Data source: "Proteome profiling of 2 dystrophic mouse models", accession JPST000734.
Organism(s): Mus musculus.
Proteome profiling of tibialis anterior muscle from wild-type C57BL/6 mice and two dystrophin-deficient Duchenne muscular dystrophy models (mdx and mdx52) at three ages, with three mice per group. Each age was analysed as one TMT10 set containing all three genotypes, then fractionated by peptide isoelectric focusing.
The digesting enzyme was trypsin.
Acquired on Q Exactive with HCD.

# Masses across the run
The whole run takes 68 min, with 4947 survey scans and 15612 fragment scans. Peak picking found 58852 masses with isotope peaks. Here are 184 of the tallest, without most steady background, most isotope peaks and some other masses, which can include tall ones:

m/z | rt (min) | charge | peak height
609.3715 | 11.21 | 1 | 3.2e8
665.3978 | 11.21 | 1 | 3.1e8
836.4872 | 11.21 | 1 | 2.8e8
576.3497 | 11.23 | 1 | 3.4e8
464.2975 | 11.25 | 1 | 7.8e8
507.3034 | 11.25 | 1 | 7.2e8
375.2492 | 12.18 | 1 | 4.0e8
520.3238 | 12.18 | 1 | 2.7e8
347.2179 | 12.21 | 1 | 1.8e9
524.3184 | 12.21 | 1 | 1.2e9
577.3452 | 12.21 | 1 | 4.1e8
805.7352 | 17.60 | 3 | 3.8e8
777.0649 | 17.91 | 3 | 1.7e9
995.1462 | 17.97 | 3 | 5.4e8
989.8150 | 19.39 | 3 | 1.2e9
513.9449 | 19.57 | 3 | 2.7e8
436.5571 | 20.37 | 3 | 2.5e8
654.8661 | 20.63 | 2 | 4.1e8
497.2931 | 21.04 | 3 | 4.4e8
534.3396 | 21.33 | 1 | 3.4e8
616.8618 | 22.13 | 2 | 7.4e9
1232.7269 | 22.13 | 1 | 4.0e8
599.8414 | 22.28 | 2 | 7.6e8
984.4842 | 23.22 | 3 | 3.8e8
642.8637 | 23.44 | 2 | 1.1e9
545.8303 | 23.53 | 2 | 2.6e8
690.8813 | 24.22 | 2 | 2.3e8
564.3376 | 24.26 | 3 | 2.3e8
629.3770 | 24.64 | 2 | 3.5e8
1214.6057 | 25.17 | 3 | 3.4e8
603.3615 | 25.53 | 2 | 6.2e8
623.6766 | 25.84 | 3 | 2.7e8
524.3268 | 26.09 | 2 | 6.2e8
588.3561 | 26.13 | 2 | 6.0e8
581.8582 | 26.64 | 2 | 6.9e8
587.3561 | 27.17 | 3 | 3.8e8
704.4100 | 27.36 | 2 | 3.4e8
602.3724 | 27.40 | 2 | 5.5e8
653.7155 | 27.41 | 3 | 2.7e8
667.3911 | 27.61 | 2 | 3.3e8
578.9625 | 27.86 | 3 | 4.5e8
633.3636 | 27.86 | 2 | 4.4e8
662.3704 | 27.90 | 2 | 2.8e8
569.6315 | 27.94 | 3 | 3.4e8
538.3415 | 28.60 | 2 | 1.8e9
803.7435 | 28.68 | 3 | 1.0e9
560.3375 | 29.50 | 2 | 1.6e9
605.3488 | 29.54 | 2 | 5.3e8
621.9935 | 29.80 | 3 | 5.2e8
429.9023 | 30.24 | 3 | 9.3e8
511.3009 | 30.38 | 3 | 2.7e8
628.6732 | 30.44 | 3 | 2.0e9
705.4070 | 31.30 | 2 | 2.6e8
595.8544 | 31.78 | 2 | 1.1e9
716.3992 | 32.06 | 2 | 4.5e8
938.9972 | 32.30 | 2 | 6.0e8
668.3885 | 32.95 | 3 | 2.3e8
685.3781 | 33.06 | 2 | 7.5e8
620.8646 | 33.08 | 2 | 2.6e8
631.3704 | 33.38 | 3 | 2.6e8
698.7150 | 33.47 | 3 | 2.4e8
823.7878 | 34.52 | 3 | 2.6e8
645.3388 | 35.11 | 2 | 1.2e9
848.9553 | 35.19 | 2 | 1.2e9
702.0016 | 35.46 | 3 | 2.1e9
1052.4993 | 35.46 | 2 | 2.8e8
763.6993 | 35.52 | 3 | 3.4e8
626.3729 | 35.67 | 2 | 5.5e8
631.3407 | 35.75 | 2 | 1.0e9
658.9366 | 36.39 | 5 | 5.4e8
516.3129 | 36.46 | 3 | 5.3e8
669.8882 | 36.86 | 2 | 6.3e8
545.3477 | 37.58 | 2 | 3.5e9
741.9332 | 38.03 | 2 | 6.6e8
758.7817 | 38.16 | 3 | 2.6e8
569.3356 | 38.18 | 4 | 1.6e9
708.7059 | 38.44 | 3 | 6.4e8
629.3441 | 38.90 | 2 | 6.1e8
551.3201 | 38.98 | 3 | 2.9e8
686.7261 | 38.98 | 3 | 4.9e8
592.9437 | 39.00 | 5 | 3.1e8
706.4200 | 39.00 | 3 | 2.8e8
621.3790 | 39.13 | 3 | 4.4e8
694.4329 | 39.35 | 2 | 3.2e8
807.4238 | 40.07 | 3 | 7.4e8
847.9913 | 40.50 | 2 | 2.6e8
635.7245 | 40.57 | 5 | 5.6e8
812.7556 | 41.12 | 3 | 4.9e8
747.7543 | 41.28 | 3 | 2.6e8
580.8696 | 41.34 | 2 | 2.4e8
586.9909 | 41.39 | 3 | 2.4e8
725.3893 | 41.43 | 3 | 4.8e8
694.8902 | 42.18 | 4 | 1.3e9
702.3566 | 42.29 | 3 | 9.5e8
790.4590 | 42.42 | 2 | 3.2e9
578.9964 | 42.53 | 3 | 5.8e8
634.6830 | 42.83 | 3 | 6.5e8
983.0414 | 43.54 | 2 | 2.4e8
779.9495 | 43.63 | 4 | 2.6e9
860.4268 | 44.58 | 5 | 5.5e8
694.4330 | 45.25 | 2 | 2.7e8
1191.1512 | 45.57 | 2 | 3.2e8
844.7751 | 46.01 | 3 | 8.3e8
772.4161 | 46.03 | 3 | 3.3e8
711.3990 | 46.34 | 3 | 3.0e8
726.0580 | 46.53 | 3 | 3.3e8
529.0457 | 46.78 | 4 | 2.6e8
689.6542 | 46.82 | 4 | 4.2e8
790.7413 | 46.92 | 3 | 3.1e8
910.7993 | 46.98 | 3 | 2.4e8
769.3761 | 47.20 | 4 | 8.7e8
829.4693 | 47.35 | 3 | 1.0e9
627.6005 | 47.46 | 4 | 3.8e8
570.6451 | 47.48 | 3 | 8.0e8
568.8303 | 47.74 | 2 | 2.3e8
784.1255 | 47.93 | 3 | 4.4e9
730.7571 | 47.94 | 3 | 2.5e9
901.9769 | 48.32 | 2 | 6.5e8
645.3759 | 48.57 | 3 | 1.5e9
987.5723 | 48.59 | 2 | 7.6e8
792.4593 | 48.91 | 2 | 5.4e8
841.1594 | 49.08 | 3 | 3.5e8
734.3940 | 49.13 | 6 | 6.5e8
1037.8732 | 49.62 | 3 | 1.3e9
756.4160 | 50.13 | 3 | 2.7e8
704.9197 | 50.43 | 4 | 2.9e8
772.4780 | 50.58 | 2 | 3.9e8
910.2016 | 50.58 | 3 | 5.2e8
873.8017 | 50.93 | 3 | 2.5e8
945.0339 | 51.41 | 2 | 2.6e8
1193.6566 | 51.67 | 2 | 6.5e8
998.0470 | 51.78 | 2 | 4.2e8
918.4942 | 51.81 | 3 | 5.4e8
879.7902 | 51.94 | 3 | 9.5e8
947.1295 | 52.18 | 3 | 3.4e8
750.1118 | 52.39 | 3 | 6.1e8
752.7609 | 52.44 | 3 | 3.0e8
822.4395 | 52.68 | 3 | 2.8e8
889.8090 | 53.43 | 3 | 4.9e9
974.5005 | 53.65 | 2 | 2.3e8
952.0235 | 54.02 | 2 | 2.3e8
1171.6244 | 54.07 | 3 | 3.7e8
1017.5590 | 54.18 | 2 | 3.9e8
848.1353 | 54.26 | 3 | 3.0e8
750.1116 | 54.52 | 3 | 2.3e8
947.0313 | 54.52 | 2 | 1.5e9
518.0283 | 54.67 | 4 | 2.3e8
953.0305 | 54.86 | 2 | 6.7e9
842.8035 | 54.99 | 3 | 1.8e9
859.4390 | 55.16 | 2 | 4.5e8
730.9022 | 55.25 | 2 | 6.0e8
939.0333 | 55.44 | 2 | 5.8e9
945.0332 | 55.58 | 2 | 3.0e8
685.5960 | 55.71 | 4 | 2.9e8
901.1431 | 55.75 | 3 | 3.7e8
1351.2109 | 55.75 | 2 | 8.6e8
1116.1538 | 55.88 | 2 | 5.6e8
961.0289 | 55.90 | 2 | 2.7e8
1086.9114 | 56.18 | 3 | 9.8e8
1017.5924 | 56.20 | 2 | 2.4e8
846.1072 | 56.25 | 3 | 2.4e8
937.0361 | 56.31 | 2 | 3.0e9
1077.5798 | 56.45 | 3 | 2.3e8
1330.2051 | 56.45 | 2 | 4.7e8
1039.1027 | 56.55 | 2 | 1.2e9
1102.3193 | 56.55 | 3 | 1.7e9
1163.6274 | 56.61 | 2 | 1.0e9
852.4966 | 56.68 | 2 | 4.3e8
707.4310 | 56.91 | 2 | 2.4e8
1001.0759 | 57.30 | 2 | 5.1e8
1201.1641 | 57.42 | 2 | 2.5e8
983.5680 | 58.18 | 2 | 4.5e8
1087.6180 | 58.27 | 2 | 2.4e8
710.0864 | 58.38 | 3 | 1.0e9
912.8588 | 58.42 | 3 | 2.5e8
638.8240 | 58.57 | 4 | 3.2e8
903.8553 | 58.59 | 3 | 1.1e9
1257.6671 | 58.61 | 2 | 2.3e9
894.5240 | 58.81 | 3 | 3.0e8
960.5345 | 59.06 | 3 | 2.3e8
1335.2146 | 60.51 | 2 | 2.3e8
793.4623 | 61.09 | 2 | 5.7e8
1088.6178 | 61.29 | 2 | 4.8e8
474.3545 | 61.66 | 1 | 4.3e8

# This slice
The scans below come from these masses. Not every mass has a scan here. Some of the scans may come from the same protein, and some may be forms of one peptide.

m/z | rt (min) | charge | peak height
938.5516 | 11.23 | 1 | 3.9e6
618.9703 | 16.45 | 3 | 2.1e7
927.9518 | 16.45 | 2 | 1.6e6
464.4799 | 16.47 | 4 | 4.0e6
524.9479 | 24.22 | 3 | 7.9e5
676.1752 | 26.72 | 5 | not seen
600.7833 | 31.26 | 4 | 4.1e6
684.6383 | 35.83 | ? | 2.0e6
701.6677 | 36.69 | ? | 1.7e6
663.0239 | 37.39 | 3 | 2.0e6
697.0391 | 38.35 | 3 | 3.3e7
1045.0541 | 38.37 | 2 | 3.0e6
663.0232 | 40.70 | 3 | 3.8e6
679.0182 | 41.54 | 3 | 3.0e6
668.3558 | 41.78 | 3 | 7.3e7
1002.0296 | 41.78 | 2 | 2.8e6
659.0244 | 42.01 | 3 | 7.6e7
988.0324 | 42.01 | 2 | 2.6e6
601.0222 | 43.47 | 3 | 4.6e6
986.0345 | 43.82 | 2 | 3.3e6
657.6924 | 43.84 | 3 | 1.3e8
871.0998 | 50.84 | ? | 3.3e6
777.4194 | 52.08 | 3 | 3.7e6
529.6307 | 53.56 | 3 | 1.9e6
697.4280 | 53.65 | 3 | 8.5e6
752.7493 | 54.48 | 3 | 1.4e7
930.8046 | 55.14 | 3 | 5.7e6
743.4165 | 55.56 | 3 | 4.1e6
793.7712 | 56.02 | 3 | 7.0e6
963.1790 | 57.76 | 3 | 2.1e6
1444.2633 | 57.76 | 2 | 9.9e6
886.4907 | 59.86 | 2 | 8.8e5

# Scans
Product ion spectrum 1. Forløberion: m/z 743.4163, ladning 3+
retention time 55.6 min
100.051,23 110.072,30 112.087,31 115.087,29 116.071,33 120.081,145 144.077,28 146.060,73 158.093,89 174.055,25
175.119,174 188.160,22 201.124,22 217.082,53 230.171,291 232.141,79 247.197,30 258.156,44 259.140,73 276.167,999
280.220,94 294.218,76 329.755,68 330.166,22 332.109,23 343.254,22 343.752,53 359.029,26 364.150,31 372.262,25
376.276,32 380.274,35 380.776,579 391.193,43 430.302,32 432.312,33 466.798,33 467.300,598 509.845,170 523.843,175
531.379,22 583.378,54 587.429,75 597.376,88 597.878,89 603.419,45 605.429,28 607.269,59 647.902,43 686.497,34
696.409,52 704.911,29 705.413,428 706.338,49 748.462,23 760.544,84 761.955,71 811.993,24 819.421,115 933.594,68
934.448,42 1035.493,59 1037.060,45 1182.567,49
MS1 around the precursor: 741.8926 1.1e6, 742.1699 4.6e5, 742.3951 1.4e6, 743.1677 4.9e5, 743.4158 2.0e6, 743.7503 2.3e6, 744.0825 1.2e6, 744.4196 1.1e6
What it could be:
1) [TMT6plex]-K[TMT6plex]VGW[Trp->Kynurenin]IFTDLVSEDTR - 90%
Peaks accounted for:
y2+: 276.167
b4++: 467.300
b8++: 705.413
tag ion: 230.171
b5++: 523.843
y1+: 175.119
Imm-F: 120.081
y7+: 819.421
b6++ iso1: 597.878
y1-NH3+: 158.093
b6++: 597.376
b1++: 294.218
b1+: 587.429
y2-NH3+: 259.140
b9++: 761.955
b4+: 933.594
y5+: 607.269
y9+: 1035.493
int(TD): 217.082
b2++: 343.752
b8-H2O++: 696.409
y10+: 1182.567
y6+: 706.338
y2-H2O+: 258.156
y3+: 391.193
b7++: 647.902
y8+: 934.448
b2+: 686.497
int(FTD): 364.150
Imm-R-NH3: 112.087
b3++: 372.262
int(SED): 332.109
int(TDL): 330.166

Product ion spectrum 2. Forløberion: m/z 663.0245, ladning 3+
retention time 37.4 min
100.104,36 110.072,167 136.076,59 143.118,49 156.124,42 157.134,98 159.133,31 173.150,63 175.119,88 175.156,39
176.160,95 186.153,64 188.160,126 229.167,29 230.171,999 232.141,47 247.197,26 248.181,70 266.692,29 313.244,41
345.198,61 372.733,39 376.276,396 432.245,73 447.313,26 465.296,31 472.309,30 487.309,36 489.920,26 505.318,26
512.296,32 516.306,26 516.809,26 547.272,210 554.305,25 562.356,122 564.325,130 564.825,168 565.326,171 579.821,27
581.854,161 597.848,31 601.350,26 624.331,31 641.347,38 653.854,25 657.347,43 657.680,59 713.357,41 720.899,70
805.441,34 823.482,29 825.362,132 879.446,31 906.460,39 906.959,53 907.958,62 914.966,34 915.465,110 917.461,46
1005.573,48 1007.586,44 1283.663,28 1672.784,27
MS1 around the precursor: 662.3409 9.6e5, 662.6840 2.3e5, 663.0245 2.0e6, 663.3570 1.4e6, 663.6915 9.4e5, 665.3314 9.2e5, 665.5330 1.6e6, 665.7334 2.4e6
What it could be:
1) [TMT6plex]-W[Oxidation]DYDK[TMT6plex]NEWK[TMT6plex] - 90%
Peaks accounted for:
tag ion: 230.171
y1+: 376.276
b2+: 547.272
y5++: 581.854
b4+: 825.362
y2+: 562.356
b1+: 432.245
y7++: 720.899
precursor-NH3+++ iso1: 657.680
Imm-Y: 136.076
precursor-NH3+++: 657.347
b7++: 713.357
y4+: 805.441
int(K[TMT6plex]NE): 601.350

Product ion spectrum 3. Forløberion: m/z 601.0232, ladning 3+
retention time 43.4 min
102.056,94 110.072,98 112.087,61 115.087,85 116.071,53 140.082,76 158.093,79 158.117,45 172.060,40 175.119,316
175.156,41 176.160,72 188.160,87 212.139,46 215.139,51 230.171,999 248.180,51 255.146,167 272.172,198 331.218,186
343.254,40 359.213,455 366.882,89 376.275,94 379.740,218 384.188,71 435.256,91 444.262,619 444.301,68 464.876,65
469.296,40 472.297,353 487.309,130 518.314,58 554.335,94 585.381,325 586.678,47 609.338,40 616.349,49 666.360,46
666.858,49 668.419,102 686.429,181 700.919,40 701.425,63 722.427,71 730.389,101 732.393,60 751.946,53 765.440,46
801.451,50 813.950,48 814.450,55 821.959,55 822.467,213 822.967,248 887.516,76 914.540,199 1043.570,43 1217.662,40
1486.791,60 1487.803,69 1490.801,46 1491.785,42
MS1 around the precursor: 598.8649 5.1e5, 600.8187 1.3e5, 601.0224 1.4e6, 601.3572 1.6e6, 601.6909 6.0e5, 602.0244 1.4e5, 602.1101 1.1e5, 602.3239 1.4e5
What it could be: unknown

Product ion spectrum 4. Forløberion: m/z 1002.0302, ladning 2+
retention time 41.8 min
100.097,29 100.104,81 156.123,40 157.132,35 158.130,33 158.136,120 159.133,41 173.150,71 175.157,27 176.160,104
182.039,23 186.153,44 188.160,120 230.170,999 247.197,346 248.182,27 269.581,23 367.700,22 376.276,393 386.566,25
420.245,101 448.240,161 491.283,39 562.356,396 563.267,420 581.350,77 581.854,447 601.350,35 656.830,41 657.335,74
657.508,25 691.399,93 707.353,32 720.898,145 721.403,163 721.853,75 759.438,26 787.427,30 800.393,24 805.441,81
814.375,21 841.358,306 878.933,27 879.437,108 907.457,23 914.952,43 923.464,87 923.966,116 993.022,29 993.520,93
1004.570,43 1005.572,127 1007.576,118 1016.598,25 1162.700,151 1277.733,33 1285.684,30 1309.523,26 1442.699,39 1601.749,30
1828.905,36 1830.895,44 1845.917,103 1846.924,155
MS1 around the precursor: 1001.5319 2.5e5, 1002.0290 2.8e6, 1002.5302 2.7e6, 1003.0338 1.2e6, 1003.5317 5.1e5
Compared with scan 2, the neutral mass is about 15.99 Da heavier. Recurring here: that scan's y1+, y2+, y4+, y5++ and y7++. Moved by the same mass: scan 2's b1+ to 448.240, b2+ to 563.267, b4+ to 841.358.
What it could be:
1) [TMT6plex]-W[Dioxidation]DYDK[TMT6plex]NEWK[TMT6plex] - 90%
Peaks accounted for:
tag ion: 230.170
y5++: 581.854
b2+: 563.267
y2+: 562.356
y1+: 376.276
b4+: 841.358
y7++ iso1: 721.403
b1+: 448.240
y5+: 1162.700
y7++: 720.898
a1+: 420.245
y3+: 691.399
precursor-NH3++: 993.520
y4+: 805.441
b6++: 656.830
int(K[TMT6plex]NE): 601.350
y6+: 1277.733
y4-H2O+: 787.427
precursor-H2O++: 993.022

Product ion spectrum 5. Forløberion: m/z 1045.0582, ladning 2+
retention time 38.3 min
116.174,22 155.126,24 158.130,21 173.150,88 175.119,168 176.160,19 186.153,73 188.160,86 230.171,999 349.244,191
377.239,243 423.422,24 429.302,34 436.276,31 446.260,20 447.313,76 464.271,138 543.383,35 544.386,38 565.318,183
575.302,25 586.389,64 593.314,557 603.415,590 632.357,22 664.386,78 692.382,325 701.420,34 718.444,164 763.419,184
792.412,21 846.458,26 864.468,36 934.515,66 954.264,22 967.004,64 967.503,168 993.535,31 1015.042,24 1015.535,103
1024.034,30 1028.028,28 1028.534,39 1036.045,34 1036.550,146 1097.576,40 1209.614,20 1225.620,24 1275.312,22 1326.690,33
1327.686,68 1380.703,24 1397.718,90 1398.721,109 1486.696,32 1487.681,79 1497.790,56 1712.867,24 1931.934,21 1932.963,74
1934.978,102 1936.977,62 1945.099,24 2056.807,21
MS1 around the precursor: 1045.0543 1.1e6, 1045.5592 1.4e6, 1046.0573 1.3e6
What it could be:
1) [TMT6plex]-FSEVATQYSEDK[TMT6plex]AR - 99%
Peaks accounted for:
tag ion: 230.171
y3+: 603.415
b3+: 593.314
b4+: 692.382
b1+: 377.239
a1+: 349.244
b5+: 763.419
a3+: 565.318
y1+: 175.119
y4+: 718.444
b2+: 464.271
y10+ iso1: 1398.721
y10+: 1397.718
a4+: 664.386
y6+: 934.515
y3-NH3+: 586.389
y7+: 1097.576
b6+: 864.468
y4-NH3+: 701.420
precursor-H2O++: 1036.045
int(K[TMT6plex]A): 429.302
y9+: 1326.690
b11+: 1486.696
a2+: 436.276
b6-H2O+: 846.458
b3-H2O+: 575.302
y10-NH3+: 1380.703
y13+: 1712.867
b2-H2O+: 446.260

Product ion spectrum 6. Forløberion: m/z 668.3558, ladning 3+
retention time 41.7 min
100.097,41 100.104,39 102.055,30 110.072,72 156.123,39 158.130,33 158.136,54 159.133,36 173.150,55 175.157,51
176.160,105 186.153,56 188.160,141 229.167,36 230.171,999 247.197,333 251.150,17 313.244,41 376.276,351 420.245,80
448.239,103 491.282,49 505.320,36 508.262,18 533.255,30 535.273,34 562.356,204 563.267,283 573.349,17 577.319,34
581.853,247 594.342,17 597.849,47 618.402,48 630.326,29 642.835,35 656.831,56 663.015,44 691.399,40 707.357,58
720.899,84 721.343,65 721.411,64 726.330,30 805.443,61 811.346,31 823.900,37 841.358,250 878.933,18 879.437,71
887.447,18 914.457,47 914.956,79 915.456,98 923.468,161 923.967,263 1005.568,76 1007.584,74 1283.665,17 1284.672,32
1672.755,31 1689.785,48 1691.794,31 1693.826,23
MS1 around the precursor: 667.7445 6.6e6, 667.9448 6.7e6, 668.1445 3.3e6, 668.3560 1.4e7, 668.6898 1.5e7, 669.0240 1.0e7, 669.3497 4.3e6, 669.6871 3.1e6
The same neutral mass as scan 4, in a different charge state and at about the same time. Shared peaks include scan 4's b4+, b6++, y1+, y2+, y3+, y4+, y5++ and y7++.
What it could be:
1) [TMT6plex]-W[Dioxidation]DYDK[TMT6plex]NEWK[TMT6plex] - 90%
Peaks accounted for:
tag ion: 230.171
y1+: 376.276
b2+: 563.267
b4+: 841.358
y5++: 581.853
y2+: 562.356
b1+: 448.239
y7++: 720.899
a1+: 420.245
y4+: 805.443
b6++: 656.831
y3+: 691.399
a2+: 535.273
b3+: 726.330
Imm-E: 102.055

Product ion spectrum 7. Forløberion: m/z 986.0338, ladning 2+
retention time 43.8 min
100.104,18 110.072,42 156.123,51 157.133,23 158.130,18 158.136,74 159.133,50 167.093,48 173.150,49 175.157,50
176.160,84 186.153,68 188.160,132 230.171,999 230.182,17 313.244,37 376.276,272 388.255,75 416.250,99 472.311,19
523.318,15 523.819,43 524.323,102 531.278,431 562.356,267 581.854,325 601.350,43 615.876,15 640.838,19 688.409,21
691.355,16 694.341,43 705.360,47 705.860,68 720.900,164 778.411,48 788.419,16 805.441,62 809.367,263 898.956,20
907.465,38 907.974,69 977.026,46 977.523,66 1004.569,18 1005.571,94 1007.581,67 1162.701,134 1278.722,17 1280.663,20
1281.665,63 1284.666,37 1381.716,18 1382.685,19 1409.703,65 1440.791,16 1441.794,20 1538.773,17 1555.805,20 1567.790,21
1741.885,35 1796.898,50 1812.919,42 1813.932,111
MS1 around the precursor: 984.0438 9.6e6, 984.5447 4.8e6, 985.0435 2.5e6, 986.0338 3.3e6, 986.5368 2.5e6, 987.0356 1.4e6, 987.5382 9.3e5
Compared with scan 2, this peptide measures about 16.00 Da lighter. Recurring here: scan 2's y1+, y2+, y4+, y5++ and y7++. Shifted by that mass, divided by the ion's charge: scan 2's b1+ to 416.250, b2+ to 531.278, b4+ to 809.367, b7++ to 705.360.
What it could be:
1) [TMT6plex]-WDYDK[TMT6plex]NEWK[TMT6plex] - 99%
Peaks accounted for:
tag ion: 230.171
b2+: 531.278
y5++: 581.854
y1+: 376.276
y2+: 562.356
b4+: 809.367
y7++: 720.900
y5+: 1162.701
b1+: 416.250
a1+: 388.255
b7++ iso1: 705.860
precursor-NH3++: 977.523
b7+: 1409.703
y4+: 805.441
y8++: 778.411
b7++: 705.360
precursor-H2O++: 977.026
int(K[TMT6plex]NE): 601.350
b3+: 694.341
b6+: 1280.663
y7+ iso1: 1441.794
y8+: 1555.805
b6++: 640.838
int(K[TMT6plex]N): 472.311
a7+: 1381.716
y4-NH3+: 788.419
y7+: 1440.791

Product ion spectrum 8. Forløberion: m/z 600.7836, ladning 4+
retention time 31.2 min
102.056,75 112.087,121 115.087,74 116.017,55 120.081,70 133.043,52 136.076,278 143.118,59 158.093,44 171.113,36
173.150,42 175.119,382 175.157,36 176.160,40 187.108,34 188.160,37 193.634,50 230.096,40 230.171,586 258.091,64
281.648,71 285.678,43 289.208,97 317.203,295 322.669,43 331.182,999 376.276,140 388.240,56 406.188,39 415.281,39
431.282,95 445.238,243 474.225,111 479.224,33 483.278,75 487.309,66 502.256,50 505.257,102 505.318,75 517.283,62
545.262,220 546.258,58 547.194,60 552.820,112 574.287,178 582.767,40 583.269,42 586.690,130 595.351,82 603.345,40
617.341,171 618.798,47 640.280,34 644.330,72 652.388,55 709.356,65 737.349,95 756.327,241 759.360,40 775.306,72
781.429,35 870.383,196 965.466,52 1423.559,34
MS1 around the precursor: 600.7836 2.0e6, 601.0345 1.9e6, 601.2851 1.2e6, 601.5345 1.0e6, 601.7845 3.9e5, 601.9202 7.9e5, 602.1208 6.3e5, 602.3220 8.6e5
What it could be:
1) [TMT6plex]-SPC[Carbamidomethyl]YIDRDC[Carbamidomethyl]DLDVAC[Carbamidomethyl]RR - 99%
Peaks accounted for:
y5++: 331.182
tag ion: 230.171
y1+: 175.119
b1+: 317.203
Imm-Y: 136.076
y7++: 445.238
b10++: 756.327
y4-NH3+: 545.262
b12++: 870.383
b3+: 574.287
Imm-R-NH3: 112.087
y3-NH3+: 474.225
a1+: 289.208
b4+: 737.349
y5-NH3+: 644.330
y4++: 281.648
a4+: 709.356
int(PC[Carbamidomethyl]): 258.091
int(DRDC[Carbamidomethyl]): 547.194
int(VA-CO): 143.118
b6+: 965.466
Imm-C(cam): 133.043
b8++: 618.798
y1-NH3+: 158.093
y5-NH3++: 322.669
y9++ iso1: 583.269
int(PC[Carbamidomethyl]-CO): 230.096
y9++: 582.767
y6-NH3+: 759.360
int(VA): 171.113
y10++: 640.280
y11+++: 479.224

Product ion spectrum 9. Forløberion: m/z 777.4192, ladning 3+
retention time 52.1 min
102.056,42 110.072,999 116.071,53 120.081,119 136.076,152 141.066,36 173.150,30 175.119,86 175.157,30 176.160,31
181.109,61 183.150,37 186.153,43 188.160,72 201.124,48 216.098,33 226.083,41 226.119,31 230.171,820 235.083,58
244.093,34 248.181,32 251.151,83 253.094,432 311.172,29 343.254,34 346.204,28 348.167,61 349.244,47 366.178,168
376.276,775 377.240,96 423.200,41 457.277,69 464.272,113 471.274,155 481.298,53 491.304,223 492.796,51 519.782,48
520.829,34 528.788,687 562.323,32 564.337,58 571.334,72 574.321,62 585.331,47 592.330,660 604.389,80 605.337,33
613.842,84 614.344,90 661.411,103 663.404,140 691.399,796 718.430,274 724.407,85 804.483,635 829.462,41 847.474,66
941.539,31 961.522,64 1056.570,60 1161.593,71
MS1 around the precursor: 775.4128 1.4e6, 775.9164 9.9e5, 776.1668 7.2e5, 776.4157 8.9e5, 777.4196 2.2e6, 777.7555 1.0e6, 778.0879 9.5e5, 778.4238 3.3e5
What it could be:
1) [TMT6plex]-FSQVLHDIGE[Methyl]NEGGIDK[TMT6plex] - 90%
Peaks accounted for:
Imm-H: 110.072
tag ion: 230.171
b4+: 691.399
y1+: 376.276
b7++: 528.788
b3+: 592.330
b5+: 804.483
int(HD): 253.094
y5+: 718.430
y2+: 491.304
int(LHD): 366.178
b6++: 471.274
a4+: 663.404
Imm-F: 120.081
b2+: 464.272
y4+: 661.411
b1+: 377.240
b9++ iso1: 614.344
b9++: 613.842
int(LH): 251.151
y3+: 604.389
y9+: 1161.593
y6+: 847.474
y7+: 961.522
b3-H2O+: 574.321
b7+: 1056.570
a3+: 564.337
b7-H2O++: 519.782
b8++: 585.331
a1+: 349.244
Imm-E: 102.056
int(HDIG): 423.200
y6-H2O+: 829.462
int(NE-H2O): 226.083
int(NE): 244.093
int(SQ): 216.098
b6+: 941.539

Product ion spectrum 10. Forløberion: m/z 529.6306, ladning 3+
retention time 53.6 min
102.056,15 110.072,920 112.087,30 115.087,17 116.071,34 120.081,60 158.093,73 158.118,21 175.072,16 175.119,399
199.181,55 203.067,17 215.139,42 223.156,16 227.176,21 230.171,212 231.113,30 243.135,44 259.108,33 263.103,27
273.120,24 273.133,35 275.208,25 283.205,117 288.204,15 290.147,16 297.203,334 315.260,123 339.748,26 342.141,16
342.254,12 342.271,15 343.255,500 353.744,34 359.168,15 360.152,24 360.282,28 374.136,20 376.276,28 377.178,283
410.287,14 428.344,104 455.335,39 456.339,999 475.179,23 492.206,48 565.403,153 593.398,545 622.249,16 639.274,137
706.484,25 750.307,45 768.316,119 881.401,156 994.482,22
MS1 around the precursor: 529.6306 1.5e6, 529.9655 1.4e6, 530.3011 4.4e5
What it could be:
1) [TMT6plex]-LLHILEFDSDR - 99%
Peaks accounted for:
b2+: 456.339
Imm-H: 110.072
b3+: 593.398
b1+: 343.255
y1+: 175.119
b3++: 297.203
y3+: 377.178
tag ion: 230.171
y7+: 881.401
a3+: 565.403
y5+: 639.274
a1+: 315.260
y6+: 768.316
a2+: 428.344
y1-NH3+: 158.093
Imm-F: 120.081
int(IL-CO): 199.181
y4+: 492.206
y6-H2O+: 750.307
int(LE): 243.135
int(LE-CO): 215.139
b4++: 353.744
Imm-R-NH3: 112.087
int(FD): 263.103
b4+: 706.484
y2-NH3+: 273.120
y3-NH3+: 360.152
y4-NH3+: 475.179
y8+: 994.482
int(IL): 227.176
int(DS): 203.067
y2+: 290.147
int(DS-CO): 175.072
y5-NH3+: 622.249
Imm-E: 102.056
y3-H2O+: 359.168
b5++: 410.287

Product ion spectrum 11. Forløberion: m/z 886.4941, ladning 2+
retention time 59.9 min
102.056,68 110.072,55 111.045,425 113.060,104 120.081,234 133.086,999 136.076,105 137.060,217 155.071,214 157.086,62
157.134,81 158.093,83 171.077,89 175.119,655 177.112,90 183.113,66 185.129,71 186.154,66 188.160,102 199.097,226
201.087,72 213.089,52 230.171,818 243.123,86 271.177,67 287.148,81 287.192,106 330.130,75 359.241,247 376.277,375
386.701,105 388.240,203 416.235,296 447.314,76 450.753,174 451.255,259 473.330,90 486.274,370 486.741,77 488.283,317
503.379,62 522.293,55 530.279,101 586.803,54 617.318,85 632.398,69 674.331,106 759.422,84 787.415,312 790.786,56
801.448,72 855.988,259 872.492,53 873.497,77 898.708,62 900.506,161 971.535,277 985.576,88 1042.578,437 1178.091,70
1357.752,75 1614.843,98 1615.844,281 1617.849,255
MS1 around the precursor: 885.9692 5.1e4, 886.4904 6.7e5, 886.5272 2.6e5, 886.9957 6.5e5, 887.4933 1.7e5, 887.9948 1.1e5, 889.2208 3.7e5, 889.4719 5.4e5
What it could be:
1) [TMT6plex]-GEGGSGLLAAIEEAIR - 99%
Peaks accounted for:
tag ion: 230.171
y1+: 175.119
b10+: 1042.578
y4+: 488.283
b7+: 787.415
b2+: 416.235
b9+: 971.535
y3+: 359.241
a2+: 388.240
b8+: 900.506
b1+: 287.192
b6+: 674.331
b4+: 530.279
y9+: 985.576
b5+: 617.318
a7+: 759.422
y1-NH3+: 158.093
int(EEA): 330.130
y7+: 801.448
Imm-E: 102.056
y2-NH3+: 271.177
y8+: 872.492

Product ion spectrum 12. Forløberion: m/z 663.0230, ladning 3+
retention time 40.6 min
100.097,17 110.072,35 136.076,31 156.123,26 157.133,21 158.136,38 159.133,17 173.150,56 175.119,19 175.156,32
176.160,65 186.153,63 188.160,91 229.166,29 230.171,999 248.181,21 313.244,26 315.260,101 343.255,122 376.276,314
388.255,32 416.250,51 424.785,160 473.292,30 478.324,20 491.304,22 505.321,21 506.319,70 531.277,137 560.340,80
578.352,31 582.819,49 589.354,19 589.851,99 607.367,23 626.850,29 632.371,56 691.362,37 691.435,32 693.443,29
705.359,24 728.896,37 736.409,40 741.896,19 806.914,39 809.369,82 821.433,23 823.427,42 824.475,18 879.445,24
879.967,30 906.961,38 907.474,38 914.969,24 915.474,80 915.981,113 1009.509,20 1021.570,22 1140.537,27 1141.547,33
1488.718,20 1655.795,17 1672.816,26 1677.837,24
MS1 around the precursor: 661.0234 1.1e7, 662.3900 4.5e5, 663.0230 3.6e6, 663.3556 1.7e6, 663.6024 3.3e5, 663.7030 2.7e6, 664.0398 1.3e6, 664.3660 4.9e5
Relative to scan 7, this peptide measures about 15.99 Da heavier. Shared peaks include scan 7's b1+, b2+, b4+, b7++ and y1+. Moved by the same mass, divided by the ion's charge: scan 7's y2+ to 578.352, y4+ to 821.433, y5++ to 589.851, y7++ to 728.896.
What it could be:
1) [TMT6plex]-WDYDK[TMT6plex]NEW[Oxidation]K[TMT6plex] - 90%
Peaks accounted for:
tag ion: 230.171
y1+: 376.276
b2+: 531.277
y5++: 589.851
b4+: 809.369
y2-H2O+: 560.340
b1+: 416.250
y7++: 728.896
a1+: 388.255
y2+: 578.352
Imm-Y: 136.076
b7++: 705.359
y4+: 821.433

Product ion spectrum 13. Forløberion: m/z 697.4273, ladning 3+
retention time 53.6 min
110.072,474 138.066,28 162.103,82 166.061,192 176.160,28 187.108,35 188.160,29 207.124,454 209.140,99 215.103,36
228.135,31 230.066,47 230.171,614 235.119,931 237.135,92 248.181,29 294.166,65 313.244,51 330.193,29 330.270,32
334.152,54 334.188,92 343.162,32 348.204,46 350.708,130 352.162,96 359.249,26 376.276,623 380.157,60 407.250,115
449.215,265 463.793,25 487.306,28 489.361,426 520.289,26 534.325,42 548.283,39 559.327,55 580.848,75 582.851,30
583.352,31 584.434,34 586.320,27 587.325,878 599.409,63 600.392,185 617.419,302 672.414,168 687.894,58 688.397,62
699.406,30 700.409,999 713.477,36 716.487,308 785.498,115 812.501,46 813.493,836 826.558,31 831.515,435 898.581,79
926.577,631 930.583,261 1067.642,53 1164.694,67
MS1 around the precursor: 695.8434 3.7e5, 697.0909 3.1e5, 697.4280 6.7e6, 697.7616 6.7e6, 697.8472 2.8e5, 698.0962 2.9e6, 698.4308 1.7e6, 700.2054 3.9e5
What it could be:
1) [TMT6plex]-EK[Succinyl]LILPHVDVQLK[TMT6plex] - 90%
Peaks accounted for:
b3+: 700.409
int(PH): 235.119
b2+: 587.325
b4+: 813.493
b5+: 926.577
y1+: 376.276
tag ion: 230.171
Imm-H: 110.072
int(PH-CO): 207.124
y5+: 831.515
y2+: 489.361
y4+: 716.487
y3+: 617.419
int(PHVD): 449.215
y6+: 930.583
y3-NH3+: 600.392
a3+: 672.414
b3++: 350.708
b4++: 407.250
a4+: 785.498
int(HV-CO): 209.140
int(HVD): 352.162
int(PHV): 334.188
int(HV): 237.135
a5+: 898.581
b7++: 580.848
y8+: 1164.694
b2++: 294.166
y3-H2O+: 599.409
b9++ iso1: 688.397
b9++: 687.894
a2+: 559.327
y7+: 1067.642
int(LPH): 348.204
y7++: 534.325
int(PHVDV): 548.283
int(VD): 215.103
int(VD-CO): 187.108
int(DVQ): 343.162
int(VQ): 228.135
y8++ iso1: 583.352
y8++: 582.851
y1-NH3+: 359.249
b5++: 463.793

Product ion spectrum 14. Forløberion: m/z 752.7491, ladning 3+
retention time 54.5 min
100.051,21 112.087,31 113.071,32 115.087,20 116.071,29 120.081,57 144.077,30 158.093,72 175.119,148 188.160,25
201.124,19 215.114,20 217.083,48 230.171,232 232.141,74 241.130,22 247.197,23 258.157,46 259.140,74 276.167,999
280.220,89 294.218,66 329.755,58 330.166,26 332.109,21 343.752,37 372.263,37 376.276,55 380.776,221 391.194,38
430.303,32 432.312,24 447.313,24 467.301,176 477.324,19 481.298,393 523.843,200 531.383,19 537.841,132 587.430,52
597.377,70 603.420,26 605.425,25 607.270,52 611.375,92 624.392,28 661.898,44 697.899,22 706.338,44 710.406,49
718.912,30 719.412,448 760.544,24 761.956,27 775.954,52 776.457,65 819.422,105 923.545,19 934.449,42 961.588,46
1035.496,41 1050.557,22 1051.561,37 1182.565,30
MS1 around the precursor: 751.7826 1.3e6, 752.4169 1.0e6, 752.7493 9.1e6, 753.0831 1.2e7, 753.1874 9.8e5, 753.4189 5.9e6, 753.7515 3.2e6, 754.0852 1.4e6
Compared with scan 1, this peptide measures about 28.00 Da heavier. Recurring here: that scan's y2+, y3+, y5+, y6+, y7+, y8+, y9+ and y10+. Shifted by that mass, divided by the ion's charge: that scan's b4+ to 961.588, b4++ to 481.298, b5++ to 537.841, b6++ to 611.375, b7++ to 661.898.
What it could be:
1) [TMT6plex]-K[TMT6plex]VGW[Dioxidation]IFTDLVSEDTR - 90%
Peaks accounted for:
y2+: 276.167
b8++: 719.412
b4++: 481.298
tag ion: 230.171
y1+: 175.119
b5++: 537.841
y7+: 819.422
b6++: 611.375
y2-NH3+: 259.140
y1-NH3+: 158.093
b1++: 294.218
b9++ iso1: 776.457
Imm-F: 120.081
b1+: 587.430
b9++: 775.954
y5+: 607.270
b8-H2O++: 710.406
int(TD): 217.083
y2-H2O+: 258.157
b4+: 961.588
b7++: 661.898
y6+: 706.338
y8+: 934.449
y9+: 1035.496
y3+: 391.194
b2++: 343.752
b3++: 372.263
Imm-R-NH3: 112.087
y10+: 1182.565
int(TDL): 330.166
int(SED): 332.109

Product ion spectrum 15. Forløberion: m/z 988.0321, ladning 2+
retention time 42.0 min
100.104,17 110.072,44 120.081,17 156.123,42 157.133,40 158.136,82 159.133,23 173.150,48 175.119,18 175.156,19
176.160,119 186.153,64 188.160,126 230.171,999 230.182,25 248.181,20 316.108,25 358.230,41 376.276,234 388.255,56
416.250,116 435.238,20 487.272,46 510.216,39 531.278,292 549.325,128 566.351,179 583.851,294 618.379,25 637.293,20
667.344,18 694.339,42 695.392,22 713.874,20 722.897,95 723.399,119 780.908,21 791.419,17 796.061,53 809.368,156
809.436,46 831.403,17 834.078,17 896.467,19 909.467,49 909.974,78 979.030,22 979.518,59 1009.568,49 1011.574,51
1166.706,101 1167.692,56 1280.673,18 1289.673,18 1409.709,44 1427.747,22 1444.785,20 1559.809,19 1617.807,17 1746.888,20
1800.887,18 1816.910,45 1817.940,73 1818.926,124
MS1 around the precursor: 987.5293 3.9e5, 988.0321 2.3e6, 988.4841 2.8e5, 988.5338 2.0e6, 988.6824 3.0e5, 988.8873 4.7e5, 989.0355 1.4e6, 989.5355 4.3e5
Against scan 7, the neutral mass is about 4.00 Da heavier. Shared peaks include scan 7's b1+, b2+, b3+, b4+, b6+, b7+ and y1+. Shifted by that mass, divided by the ion's charge: that scan's y2+ to 566.351, y4+ to 809.436, y5++ to 583.851, y7+ to 1444.785, y7++ to 722.897.
What it could be:
1) [TMT6plex]-WDYDK[TMT6plex]NEW[Trp->Kynurenin]K[TMT6plex] - 90%
Peaks accounted for:
tag ion: 230.171
y5++: 583.851
b2+: 531.278
y1+: 376.276
y2+: 566.351
b4+: 809.368
y2-NH3+: 549.325
y7++ iso1: 723.399
b1+: 416.250
y7++: 722.897
precursor-NH3++: 979.518
a1+: 388.255
y4+: 809.436
b7+: 1409.709
b3+: 694.339
y7-NH3+: 1427.747
precursor-H2O++: 979.030
y3+: 695.392
y7+: 1444.785
y8+: 1559.809
b6+: 1280.673
y4-H2O+: 791.419

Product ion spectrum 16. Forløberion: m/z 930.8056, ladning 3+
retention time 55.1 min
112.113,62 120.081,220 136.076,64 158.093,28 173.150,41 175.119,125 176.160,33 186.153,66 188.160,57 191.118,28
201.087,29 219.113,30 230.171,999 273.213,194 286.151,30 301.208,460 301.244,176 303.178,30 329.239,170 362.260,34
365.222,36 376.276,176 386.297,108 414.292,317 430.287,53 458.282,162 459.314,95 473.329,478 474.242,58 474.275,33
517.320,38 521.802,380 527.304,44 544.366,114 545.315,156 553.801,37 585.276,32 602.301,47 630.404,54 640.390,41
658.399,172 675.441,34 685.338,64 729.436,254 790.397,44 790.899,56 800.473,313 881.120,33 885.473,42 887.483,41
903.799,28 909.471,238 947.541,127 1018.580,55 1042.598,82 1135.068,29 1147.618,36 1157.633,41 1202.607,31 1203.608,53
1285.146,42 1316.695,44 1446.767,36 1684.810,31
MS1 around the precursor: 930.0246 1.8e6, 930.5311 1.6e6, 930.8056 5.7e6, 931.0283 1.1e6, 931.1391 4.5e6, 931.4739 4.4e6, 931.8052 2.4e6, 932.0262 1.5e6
What it could be:
1) [TMT6plex]-VESLAAFAEC[Carbamidomethyl]YVDK[TMT6plex]M[Oxidation]QGNQR - 99%
Peaks accounted for:
tag ion: 230.171
y7-CH4SO++: 521.802
b6+: 800.473
b5+: 729.436
precursor-CH4SO+++: 909.471
Imm-F: 120.081
a1+: 301.244
b4+: 658.399
b1+: 329.239
b2+: 458.282
b3+: 545.315
b7+: 947.541
y1+: 175.119
y7-CH4SO+: 1042.598
y6-CH4SO+: 685.338
Imm-Y: 136.076
y4+: 474.242
b8+: 1018.580
a4+: 630.404
y8-H2O+: 1203.608
a2+: 430.287
y5+: 602.301
b3-H2O+: 527.304
b4-H2O+: 640.390
a3+: 517.320
y7++: 553.801
b9+: 1147.618
y5-NH3+: 585.276
b13+: 1684.810
y2+: 303.178
y2-NH3+: 286.151
y1-NH3+: 158.093

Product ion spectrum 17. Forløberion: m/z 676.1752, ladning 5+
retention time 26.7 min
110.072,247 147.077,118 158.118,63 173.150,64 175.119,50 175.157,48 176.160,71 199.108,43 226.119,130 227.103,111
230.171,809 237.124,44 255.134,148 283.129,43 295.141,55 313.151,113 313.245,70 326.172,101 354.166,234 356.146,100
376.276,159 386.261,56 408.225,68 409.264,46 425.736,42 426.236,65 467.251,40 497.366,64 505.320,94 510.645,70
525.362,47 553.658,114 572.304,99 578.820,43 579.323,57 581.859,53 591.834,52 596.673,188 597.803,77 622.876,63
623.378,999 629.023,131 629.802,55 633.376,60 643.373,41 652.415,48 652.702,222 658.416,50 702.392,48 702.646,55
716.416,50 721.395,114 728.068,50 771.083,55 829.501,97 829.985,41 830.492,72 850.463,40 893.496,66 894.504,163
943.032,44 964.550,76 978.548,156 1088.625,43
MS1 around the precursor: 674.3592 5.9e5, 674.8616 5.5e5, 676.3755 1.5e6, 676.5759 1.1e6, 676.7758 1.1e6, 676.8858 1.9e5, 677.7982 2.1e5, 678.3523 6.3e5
What it could be:
1) [TMT6plex]-K[TMT6plex]TEEK[TMT6plex]PEEEPAPEEHK[TMT6plex]PQSLQ - 99%
Peaks accounted for:
tag ion: 230.171
Imm-H: 110.072
b11+++: 652.702
b9+++: 596.673
b9++: 894.504
b11++: 978.548
b10+++: 629.023
y1+: 147.077
b8+++: 553.658
int(PQS): 313.151
int(PEE): 356.146
y5+: 572.304
b8++ iso1: 830.492
b7+++: 510.645
int(PQSL): 426.236
b14+++: 771.083
int(PQS-H2O): 295.141
b13+++: 728.068
b5++: 652.415
b3++: 409.264
b10++: 943.032
b8++: 829.985
int(PEEHK[TMT6plex]): 850.463

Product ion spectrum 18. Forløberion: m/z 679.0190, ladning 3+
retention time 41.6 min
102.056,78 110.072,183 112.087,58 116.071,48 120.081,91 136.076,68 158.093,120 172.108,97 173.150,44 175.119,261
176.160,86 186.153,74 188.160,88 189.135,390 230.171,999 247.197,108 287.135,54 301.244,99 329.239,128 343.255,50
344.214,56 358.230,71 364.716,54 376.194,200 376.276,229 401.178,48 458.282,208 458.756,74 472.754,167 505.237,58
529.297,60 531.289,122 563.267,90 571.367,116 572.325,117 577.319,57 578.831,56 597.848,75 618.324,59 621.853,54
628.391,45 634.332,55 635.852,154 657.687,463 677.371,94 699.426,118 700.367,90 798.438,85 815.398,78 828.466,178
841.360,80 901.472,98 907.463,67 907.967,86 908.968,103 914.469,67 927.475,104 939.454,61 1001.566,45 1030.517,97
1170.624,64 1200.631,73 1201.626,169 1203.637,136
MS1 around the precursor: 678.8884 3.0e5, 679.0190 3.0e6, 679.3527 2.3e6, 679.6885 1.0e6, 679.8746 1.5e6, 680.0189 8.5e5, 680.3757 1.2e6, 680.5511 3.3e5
What it could be:
1) [TMT6plex]-NIDRSEIVNM[Oxidation]LEGSGR - 99%
Peaks accounted for:
tag ion: 230.171
precursor-CH4SO+++: 657.687
y1+: 175.119
y4+: 376.194
b6++: 472.754
b9++: 635.852
y1-NH3+: 158.093
b3+: 572.325
b6-NH3+: 927.475
b10-H2O++: 700.367
b5-NH3+: 798.438
y8-CH4SO+: 815.398
Imm-E: 102.056
y9-CH4SO+: 914.469
b7++: 529.297
y6+: 618.324
y5+: 505.237
Imm-R-NH3: 112.087
b1+: 344.214
b8++: 578.831
b4++: 364.716

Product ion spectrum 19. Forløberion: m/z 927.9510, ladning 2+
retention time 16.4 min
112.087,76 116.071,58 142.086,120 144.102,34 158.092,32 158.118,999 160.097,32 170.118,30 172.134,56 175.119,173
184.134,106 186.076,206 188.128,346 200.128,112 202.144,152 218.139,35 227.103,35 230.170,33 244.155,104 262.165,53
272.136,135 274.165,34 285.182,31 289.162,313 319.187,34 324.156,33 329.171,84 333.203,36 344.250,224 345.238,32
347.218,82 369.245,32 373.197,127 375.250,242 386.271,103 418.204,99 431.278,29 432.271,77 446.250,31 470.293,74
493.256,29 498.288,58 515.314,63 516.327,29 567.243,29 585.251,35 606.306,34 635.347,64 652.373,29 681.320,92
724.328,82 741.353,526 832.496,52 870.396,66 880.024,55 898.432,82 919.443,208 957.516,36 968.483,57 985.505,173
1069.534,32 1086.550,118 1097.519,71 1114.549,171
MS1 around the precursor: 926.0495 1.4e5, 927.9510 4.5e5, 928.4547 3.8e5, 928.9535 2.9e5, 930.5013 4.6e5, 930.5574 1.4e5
What it could be:
1) [TMT6plex]-REHFGEEPPEENR - 99%
Peaks accounted for:
y6+: 741.353
y2+: 289.162
precursor-NH3++: 919.443
b6+: 985.505
y1+: 175.119
b7+: 1114.549
y2-NH3+: 272.136
a7+: 1086.550
b1+: 386.271
y3+: 418.204
y6-NH3+: 724.328
Imm-R-NH3: 112.087
b7-NH3+: 1097.519
y7+: 870.396
b3-NH3+: 635.347
b2+: 515.314
b2-NH3+: 498.288
b6-NH3+: 968.483
a6+: 957.516
b8++: 606.306
int(EPP): 324.156
tag ion: 230.170
y1-NH3+: 158.092
b6++: 493.256
int(PPEEN): 567.243
b3+: 652.373

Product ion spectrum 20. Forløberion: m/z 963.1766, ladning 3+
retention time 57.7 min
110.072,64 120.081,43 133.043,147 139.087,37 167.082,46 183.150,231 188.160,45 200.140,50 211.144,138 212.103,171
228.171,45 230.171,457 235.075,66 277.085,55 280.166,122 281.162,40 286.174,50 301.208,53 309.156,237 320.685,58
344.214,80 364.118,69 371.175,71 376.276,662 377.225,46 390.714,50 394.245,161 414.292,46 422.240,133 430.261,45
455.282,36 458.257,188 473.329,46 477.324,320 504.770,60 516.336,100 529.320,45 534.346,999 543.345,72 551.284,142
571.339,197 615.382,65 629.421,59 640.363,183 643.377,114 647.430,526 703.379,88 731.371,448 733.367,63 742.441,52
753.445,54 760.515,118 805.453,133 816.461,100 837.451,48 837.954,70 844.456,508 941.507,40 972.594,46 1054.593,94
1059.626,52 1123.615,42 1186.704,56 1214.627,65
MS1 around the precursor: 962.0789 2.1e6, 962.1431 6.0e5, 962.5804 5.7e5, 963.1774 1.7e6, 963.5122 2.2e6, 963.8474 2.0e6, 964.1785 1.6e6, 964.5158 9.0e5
What it could be:
1) [TMT6plex]-NNLC[Carbamidomethyl]LPIC[Carbamidomethyl]PPNIESM[Oxidation]EILGTK[TMT6plex] - 99%
Peaks accounted for:
y3+: 534.346
y1+: 376.276
y4+: 647.430
b5+: 844.456
tag ion: 230.171
b4+: 731.371
y2+: 477.324
int(PPN): 309.156
int(LP-CO): 183.150
b3+: 571.339
b2+: 458.257
int(PN): 212.103
Imm-C(cam): 133.043
int(PPNIE): 551.284
int(LP): 211.144
int(PPNI): 422.240
y13-CH4SO++: 805.453
y5+: 760.515
a5+: 816.461
y3-H2O+: 516.336
b7+: 1054.593
a4+: 703.379
b1+: 344.214
a3+: 543.345
int(C[Carbamidomethyl]LP): 371.175
y13++ iso1: 837.954
int(ESM[Oxidation]): 364.118
int(SM[Oxidation]): 235.075
b8+: 1214.627
y4-H2O+: 629.421
int(M[Oxidation]E): 277.085
y8-CH4SO+: 1059.626
y13++: 837.451
y7-CH4SO+: 972.594
a2+: 430.261
y8+: 1123.615
b6+: 941.507

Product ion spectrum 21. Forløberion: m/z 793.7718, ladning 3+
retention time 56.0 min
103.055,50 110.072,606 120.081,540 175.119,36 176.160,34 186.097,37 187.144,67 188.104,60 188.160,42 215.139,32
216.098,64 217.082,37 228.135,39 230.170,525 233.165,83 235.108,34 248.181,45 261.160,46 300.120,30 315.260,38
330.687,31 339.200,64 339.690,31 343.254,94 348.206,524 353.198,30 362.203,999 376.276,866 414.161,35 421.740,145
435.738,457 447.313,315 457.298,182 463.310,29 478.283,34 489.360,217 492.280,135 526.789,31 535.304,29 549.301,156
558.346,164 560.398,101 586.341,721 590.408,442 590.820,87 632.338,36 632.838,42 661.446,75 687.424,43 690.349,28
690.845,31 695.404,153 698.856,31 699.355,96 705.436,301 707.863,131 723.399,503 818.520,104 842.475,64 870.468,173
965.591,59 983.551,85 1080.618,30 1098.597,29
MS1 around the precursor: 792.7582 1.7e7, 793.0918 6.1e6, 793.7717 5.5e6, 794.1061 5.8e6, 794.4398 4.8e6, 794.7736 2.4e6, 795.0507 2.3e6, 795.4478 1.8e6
What it could be:
1) [TMT6plex]-LNEHFLNTTDFLDTIK[TMT6plex] - 99%
Peaks accounted for:
b4++: 362.203
y1+: 376.276
b3+: 586.341
Imm-H: 110.072
Imm-F: 120.081
tag ion: 230.170
b4+: 723.399
b5++: 435.738
y3+: 590.408
y4+: 705.436
y2+: 489.360
b2+: 457.298
b5+: 870.468
a3+: 558.346
b7++: 549.301
a4+: 695.404
b6++: 492.280
b10++: 707.863
y5+: 818.520
b10-NH3++: 699.355
b1+: 343.254
b8-H2O++: 590.820
b6+: 983.551
int(FL-CO): 233.165
int(TI-CO): 187.144
int(NT): 216.098
a5+: 842.475
int(NT-CO): 188.104
y6+: 965.591
int(FL): 261.160
y4-H2O+: 687.424
int(LN): 228.135
a1+: 315.260
int(TD): 217.082
int(TI): 215.139
b10-H2O++: 698.856
y7+: 1080.618
b4-H2O++: 353.198

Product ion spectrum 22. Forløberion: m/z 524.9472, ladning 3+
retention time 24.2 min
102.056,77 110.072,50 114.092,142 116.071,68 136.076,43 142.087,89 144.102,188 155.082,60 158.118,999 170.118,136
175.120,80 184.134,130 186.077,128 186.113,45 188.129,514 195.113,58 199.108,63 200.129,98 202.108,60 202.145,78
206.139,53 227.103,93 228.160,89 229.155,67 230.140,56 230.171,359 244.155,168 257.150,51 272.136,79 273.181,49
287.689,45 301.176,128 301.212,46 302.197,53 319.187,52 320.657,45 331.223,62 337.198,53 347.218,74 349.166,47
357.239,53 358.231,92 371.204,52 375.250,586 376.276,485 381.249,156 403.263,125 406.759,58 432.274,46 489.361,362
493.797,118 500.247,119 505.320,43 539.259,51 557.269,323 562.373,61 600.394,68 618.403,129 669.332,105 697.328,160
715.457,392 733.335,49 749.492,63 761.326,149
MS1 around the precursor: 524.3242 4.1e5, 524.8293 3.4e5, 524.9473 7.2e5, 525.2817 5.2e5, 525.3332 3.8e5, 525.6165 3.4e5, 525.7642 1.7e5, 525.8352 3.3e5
What it could be:
1) RDVEGM[Oxidation]GPPEIK[TMT6plex] - 99%
Peaks accounted for:
y1+: 376.276
y4+: 715.457
y2+: 489.361
tag ion: 230.171
b5+: 557.269
b7-CH4SO+: 697.328
b7+: 761.326
y3+: 618.403
b4+: 500.247
y4++: 358.231
b2+: 272.136
Imm-E: 102.056
y3-H2O+: 600.394
y5++: 406.759
b3+: 371.204
b5-H2O+: 539.259
a7+: 733.335

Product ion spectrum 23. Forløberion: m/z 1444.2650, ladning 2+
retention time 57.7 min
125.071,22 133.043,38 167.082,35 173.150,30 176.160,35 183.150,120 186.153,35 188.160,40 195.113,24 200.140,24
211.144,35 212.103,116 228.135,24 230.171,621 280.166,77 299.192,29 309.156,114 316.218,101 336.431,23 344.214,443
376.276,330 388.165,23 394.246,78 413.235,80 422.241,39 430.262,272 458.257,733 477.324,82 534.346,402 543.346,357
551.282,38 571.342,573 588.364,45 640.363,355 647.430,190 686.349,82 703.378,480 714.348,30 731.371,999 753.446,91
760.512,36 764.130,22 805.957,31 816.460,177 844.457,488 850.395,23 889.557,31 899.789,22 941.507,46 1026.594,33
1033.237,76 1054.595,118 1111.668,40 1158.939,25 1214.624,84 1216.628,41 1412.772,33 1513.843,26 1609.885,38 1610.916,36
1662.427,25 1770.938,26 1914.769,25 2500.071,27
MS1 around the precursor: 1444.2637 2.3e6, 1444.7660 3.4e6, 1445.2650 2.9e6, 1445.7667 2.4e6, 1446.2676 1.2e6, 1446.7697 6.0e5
The same neutral mass as scan 20, at another charge and at about the same time. The peaks in common include that scan's b6+, b7+, b8+, y1+, y2+, y3+, y4+ and y5+.
What it could be:
1) [TMT6plex]-NNLC[Carbamidomethyl]LPIC[Carbamidomethyl]PPNIESM[Oxidation]EILGTK[TMT6plex] - 99%
Peaks accounted for:
b4+: 731.371
b2+: 458.257
tag ion: 230.171
b3+: 571.342
b5+: 844.457
a4+: 703.378
b1+: 344.214
y3+: 534.346
a3+: 543.346
y1+: 376.276
a2+: 430.262
y4+: 647.430
a5+: 816.460
int(LP-CO): 183.150
b7+: 1054.595
int(PN): 212.103
int(PPN): 309.156
a1+: 316.218
b8+: 1214.624
y2+: 477.324
b6+: 941.507
int(PPNI): 422.241
int(PPNIE): 551.282
Imm-C(cam): 133.043
y5+: 760.512
int(LP): 211.144
a7+: 1026.594
y6+: 889.557
b4-NH3+: 714.348
int(NL): 228.135
int(PP): 195.113
int(NL-CO): 200.140
int(NLC[Carbamidomethyl]): 388.165

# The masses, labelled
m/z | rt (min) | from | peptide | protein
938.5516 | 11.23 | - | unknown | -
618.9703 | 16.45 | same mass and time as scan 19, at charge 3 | [TMT6plex]-REHFGEEPPEENR | Ryr1
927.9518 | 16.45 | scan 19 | [TMT6plex]-REHFGEEPPEENR | Ryr1
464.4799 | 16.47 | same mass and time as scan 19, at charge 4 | [TMT6plex]-REHFGEEPPEENR | Ryr1
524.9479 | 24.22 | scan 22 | RDVEGM[Oxidation]GPPEIK[TMT6plex] | Ryr1
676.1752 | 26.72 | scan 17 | [TMT6plex]-K[TMT6plex]TEEK[TMT6plex]PEEEPAPEEHK[TMT6plex]PQSLQ | Ryr1
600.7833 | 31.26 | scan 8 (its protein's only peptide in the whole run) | [TMT6plex]-SPC[Carbamidomethyl]YIDRDC[Carbamidomethyl]DLDVAC[Carbamidomethyl]RR | Aldh3a2 (rests on one peptide)
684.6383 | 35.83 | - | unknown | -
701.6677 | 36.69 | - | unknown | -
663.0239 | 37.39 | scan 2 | [TMT6plex]-W[Oxidation]DYDK[TMT6plex]NEWK[TMT6plex] | Cox4i1
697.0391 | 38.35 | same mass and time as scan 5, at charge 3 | [TMT6plex]-FSEVATQYSEDK[TMT6plex]AR | Pin4
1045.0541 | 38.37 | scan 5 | [TMT6plex]-FSEVATQYSEDK[TMT6plex]AR | Pin4
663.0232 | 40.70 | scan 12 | [TMT6plex]-WDYDK[TMT6plex]NEW[Oxidation]K[TMT6plex] | Cox4i1
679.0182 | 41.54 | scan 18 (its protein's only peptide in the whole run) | [TMT6plex]-NIDRSEIVNM[Oxidation]LEGSGR | Ank1 (rests on one peptide)
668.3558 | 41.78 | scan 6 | [TMT6plex]-W[Dioxidation]DYDK[TMT6plex]NEWK[TMT6plex] | Cox4i1
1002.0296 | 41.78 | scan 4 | [TMT6plex]-W[Dioxidation]DYDK[TMT6plex]NEWK[TMT6plex] | Cox4i1
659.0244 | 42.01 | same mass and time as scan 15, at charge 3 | [TMT6plex]-WDYDK[TMT6plex]NEW[Trp->Kynurenin]K[TMT6plex] | Cox4i1
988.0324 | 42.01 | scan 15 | [TMT6plex]-WDYDK[TMT6plex]NEW[Trp->Kynurenin]K[TMT6plex] | Cox4i1
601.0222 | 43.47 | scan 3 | unknown | -
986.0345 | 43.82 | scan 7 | [TMT6plex]-WDYDK[TMT6plex]NEWK[TMT6plex] | Cox4i1
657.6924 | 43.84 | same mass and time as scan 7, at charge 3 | [TMT6plex]-WDYDK[TMT6plex]NEWK[TMT6plex] | Cox4i1
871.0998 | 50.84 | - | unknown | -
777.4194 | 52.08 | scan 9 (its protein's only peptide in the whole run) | [TMT6plex]-FSQVLHDIGE[Methyl]NEGGIDK[TMT6plex] | Gbe1 (rests on one peptide)
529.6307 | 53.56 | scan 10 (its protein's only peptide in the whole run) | [TMT6plex]-LLHILEFDSDR | Atp11b (rests on one peptide)
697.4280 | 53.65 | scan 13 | [TMT6plex]-EK[Succinyl]LILPHVDVQLK[TMT6plex] | Idh2
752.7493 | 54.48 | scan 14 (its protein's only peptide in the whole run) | [TMT6plex]-K[TMT6plex]VGW[Dioxidation]IFTDLVSEDTR | Nploc4 (rests on one peptide)
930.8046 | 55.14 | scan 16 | [TMT6plex]-VESLAAFAEC[Carbamidomethyl]YVDK[TMT6plex]M[Oxidation]QGNQR | Ryr1
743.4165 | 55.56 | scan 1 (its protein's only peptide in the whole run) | [TMT6plex]-K[TMT6plex]VGW[Trp->Kynurenin]IFTDLVSEDTR | Nploc4 (rests on one peptide)
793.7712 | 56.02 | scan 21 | [TMT6plex]-LNEHFLNTTDFLDTIK[TMT6plex] | Idh2
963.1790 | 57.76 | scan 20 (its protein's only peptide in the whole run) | [TMT6plex]-NNLC[Carbamidomethyl]LPIC[Carbamidomethyl]PPNIESM[Oxidation]EILGTK[TMT6plex] | Ly6a (rests on one peptide)
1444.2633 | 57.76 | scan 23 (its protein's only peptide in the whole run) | [TMT6plex]-NNLC[Carbamidomethyl]LPIC[Carbamidomethyl]PPNIESM[Oxidation]EILGTK[TMT6plex] | Ly6a (rests on one peptide)
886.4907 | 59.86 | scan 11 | [TMT6plex]-GEGGSGLLAAIEEAIR | Ryr1

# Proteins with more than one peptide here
- Scans 11, 16, 17, 19 and 22: 5 peptides of Ryanodine receptor 1 (Ryr1, E9PZQ0). These scans cover residues 330-341, 1956-1975, 2076-2096, 2371-2386 and 2404-2416 of its 5035 residues.
- Scans 13 and 21: 2 peptides of Isocitrate dehydrogenase [NADP], mitochondrial (Idh2, P54071). These scans cover residues 68-80 and 427-442 of its 452 residues.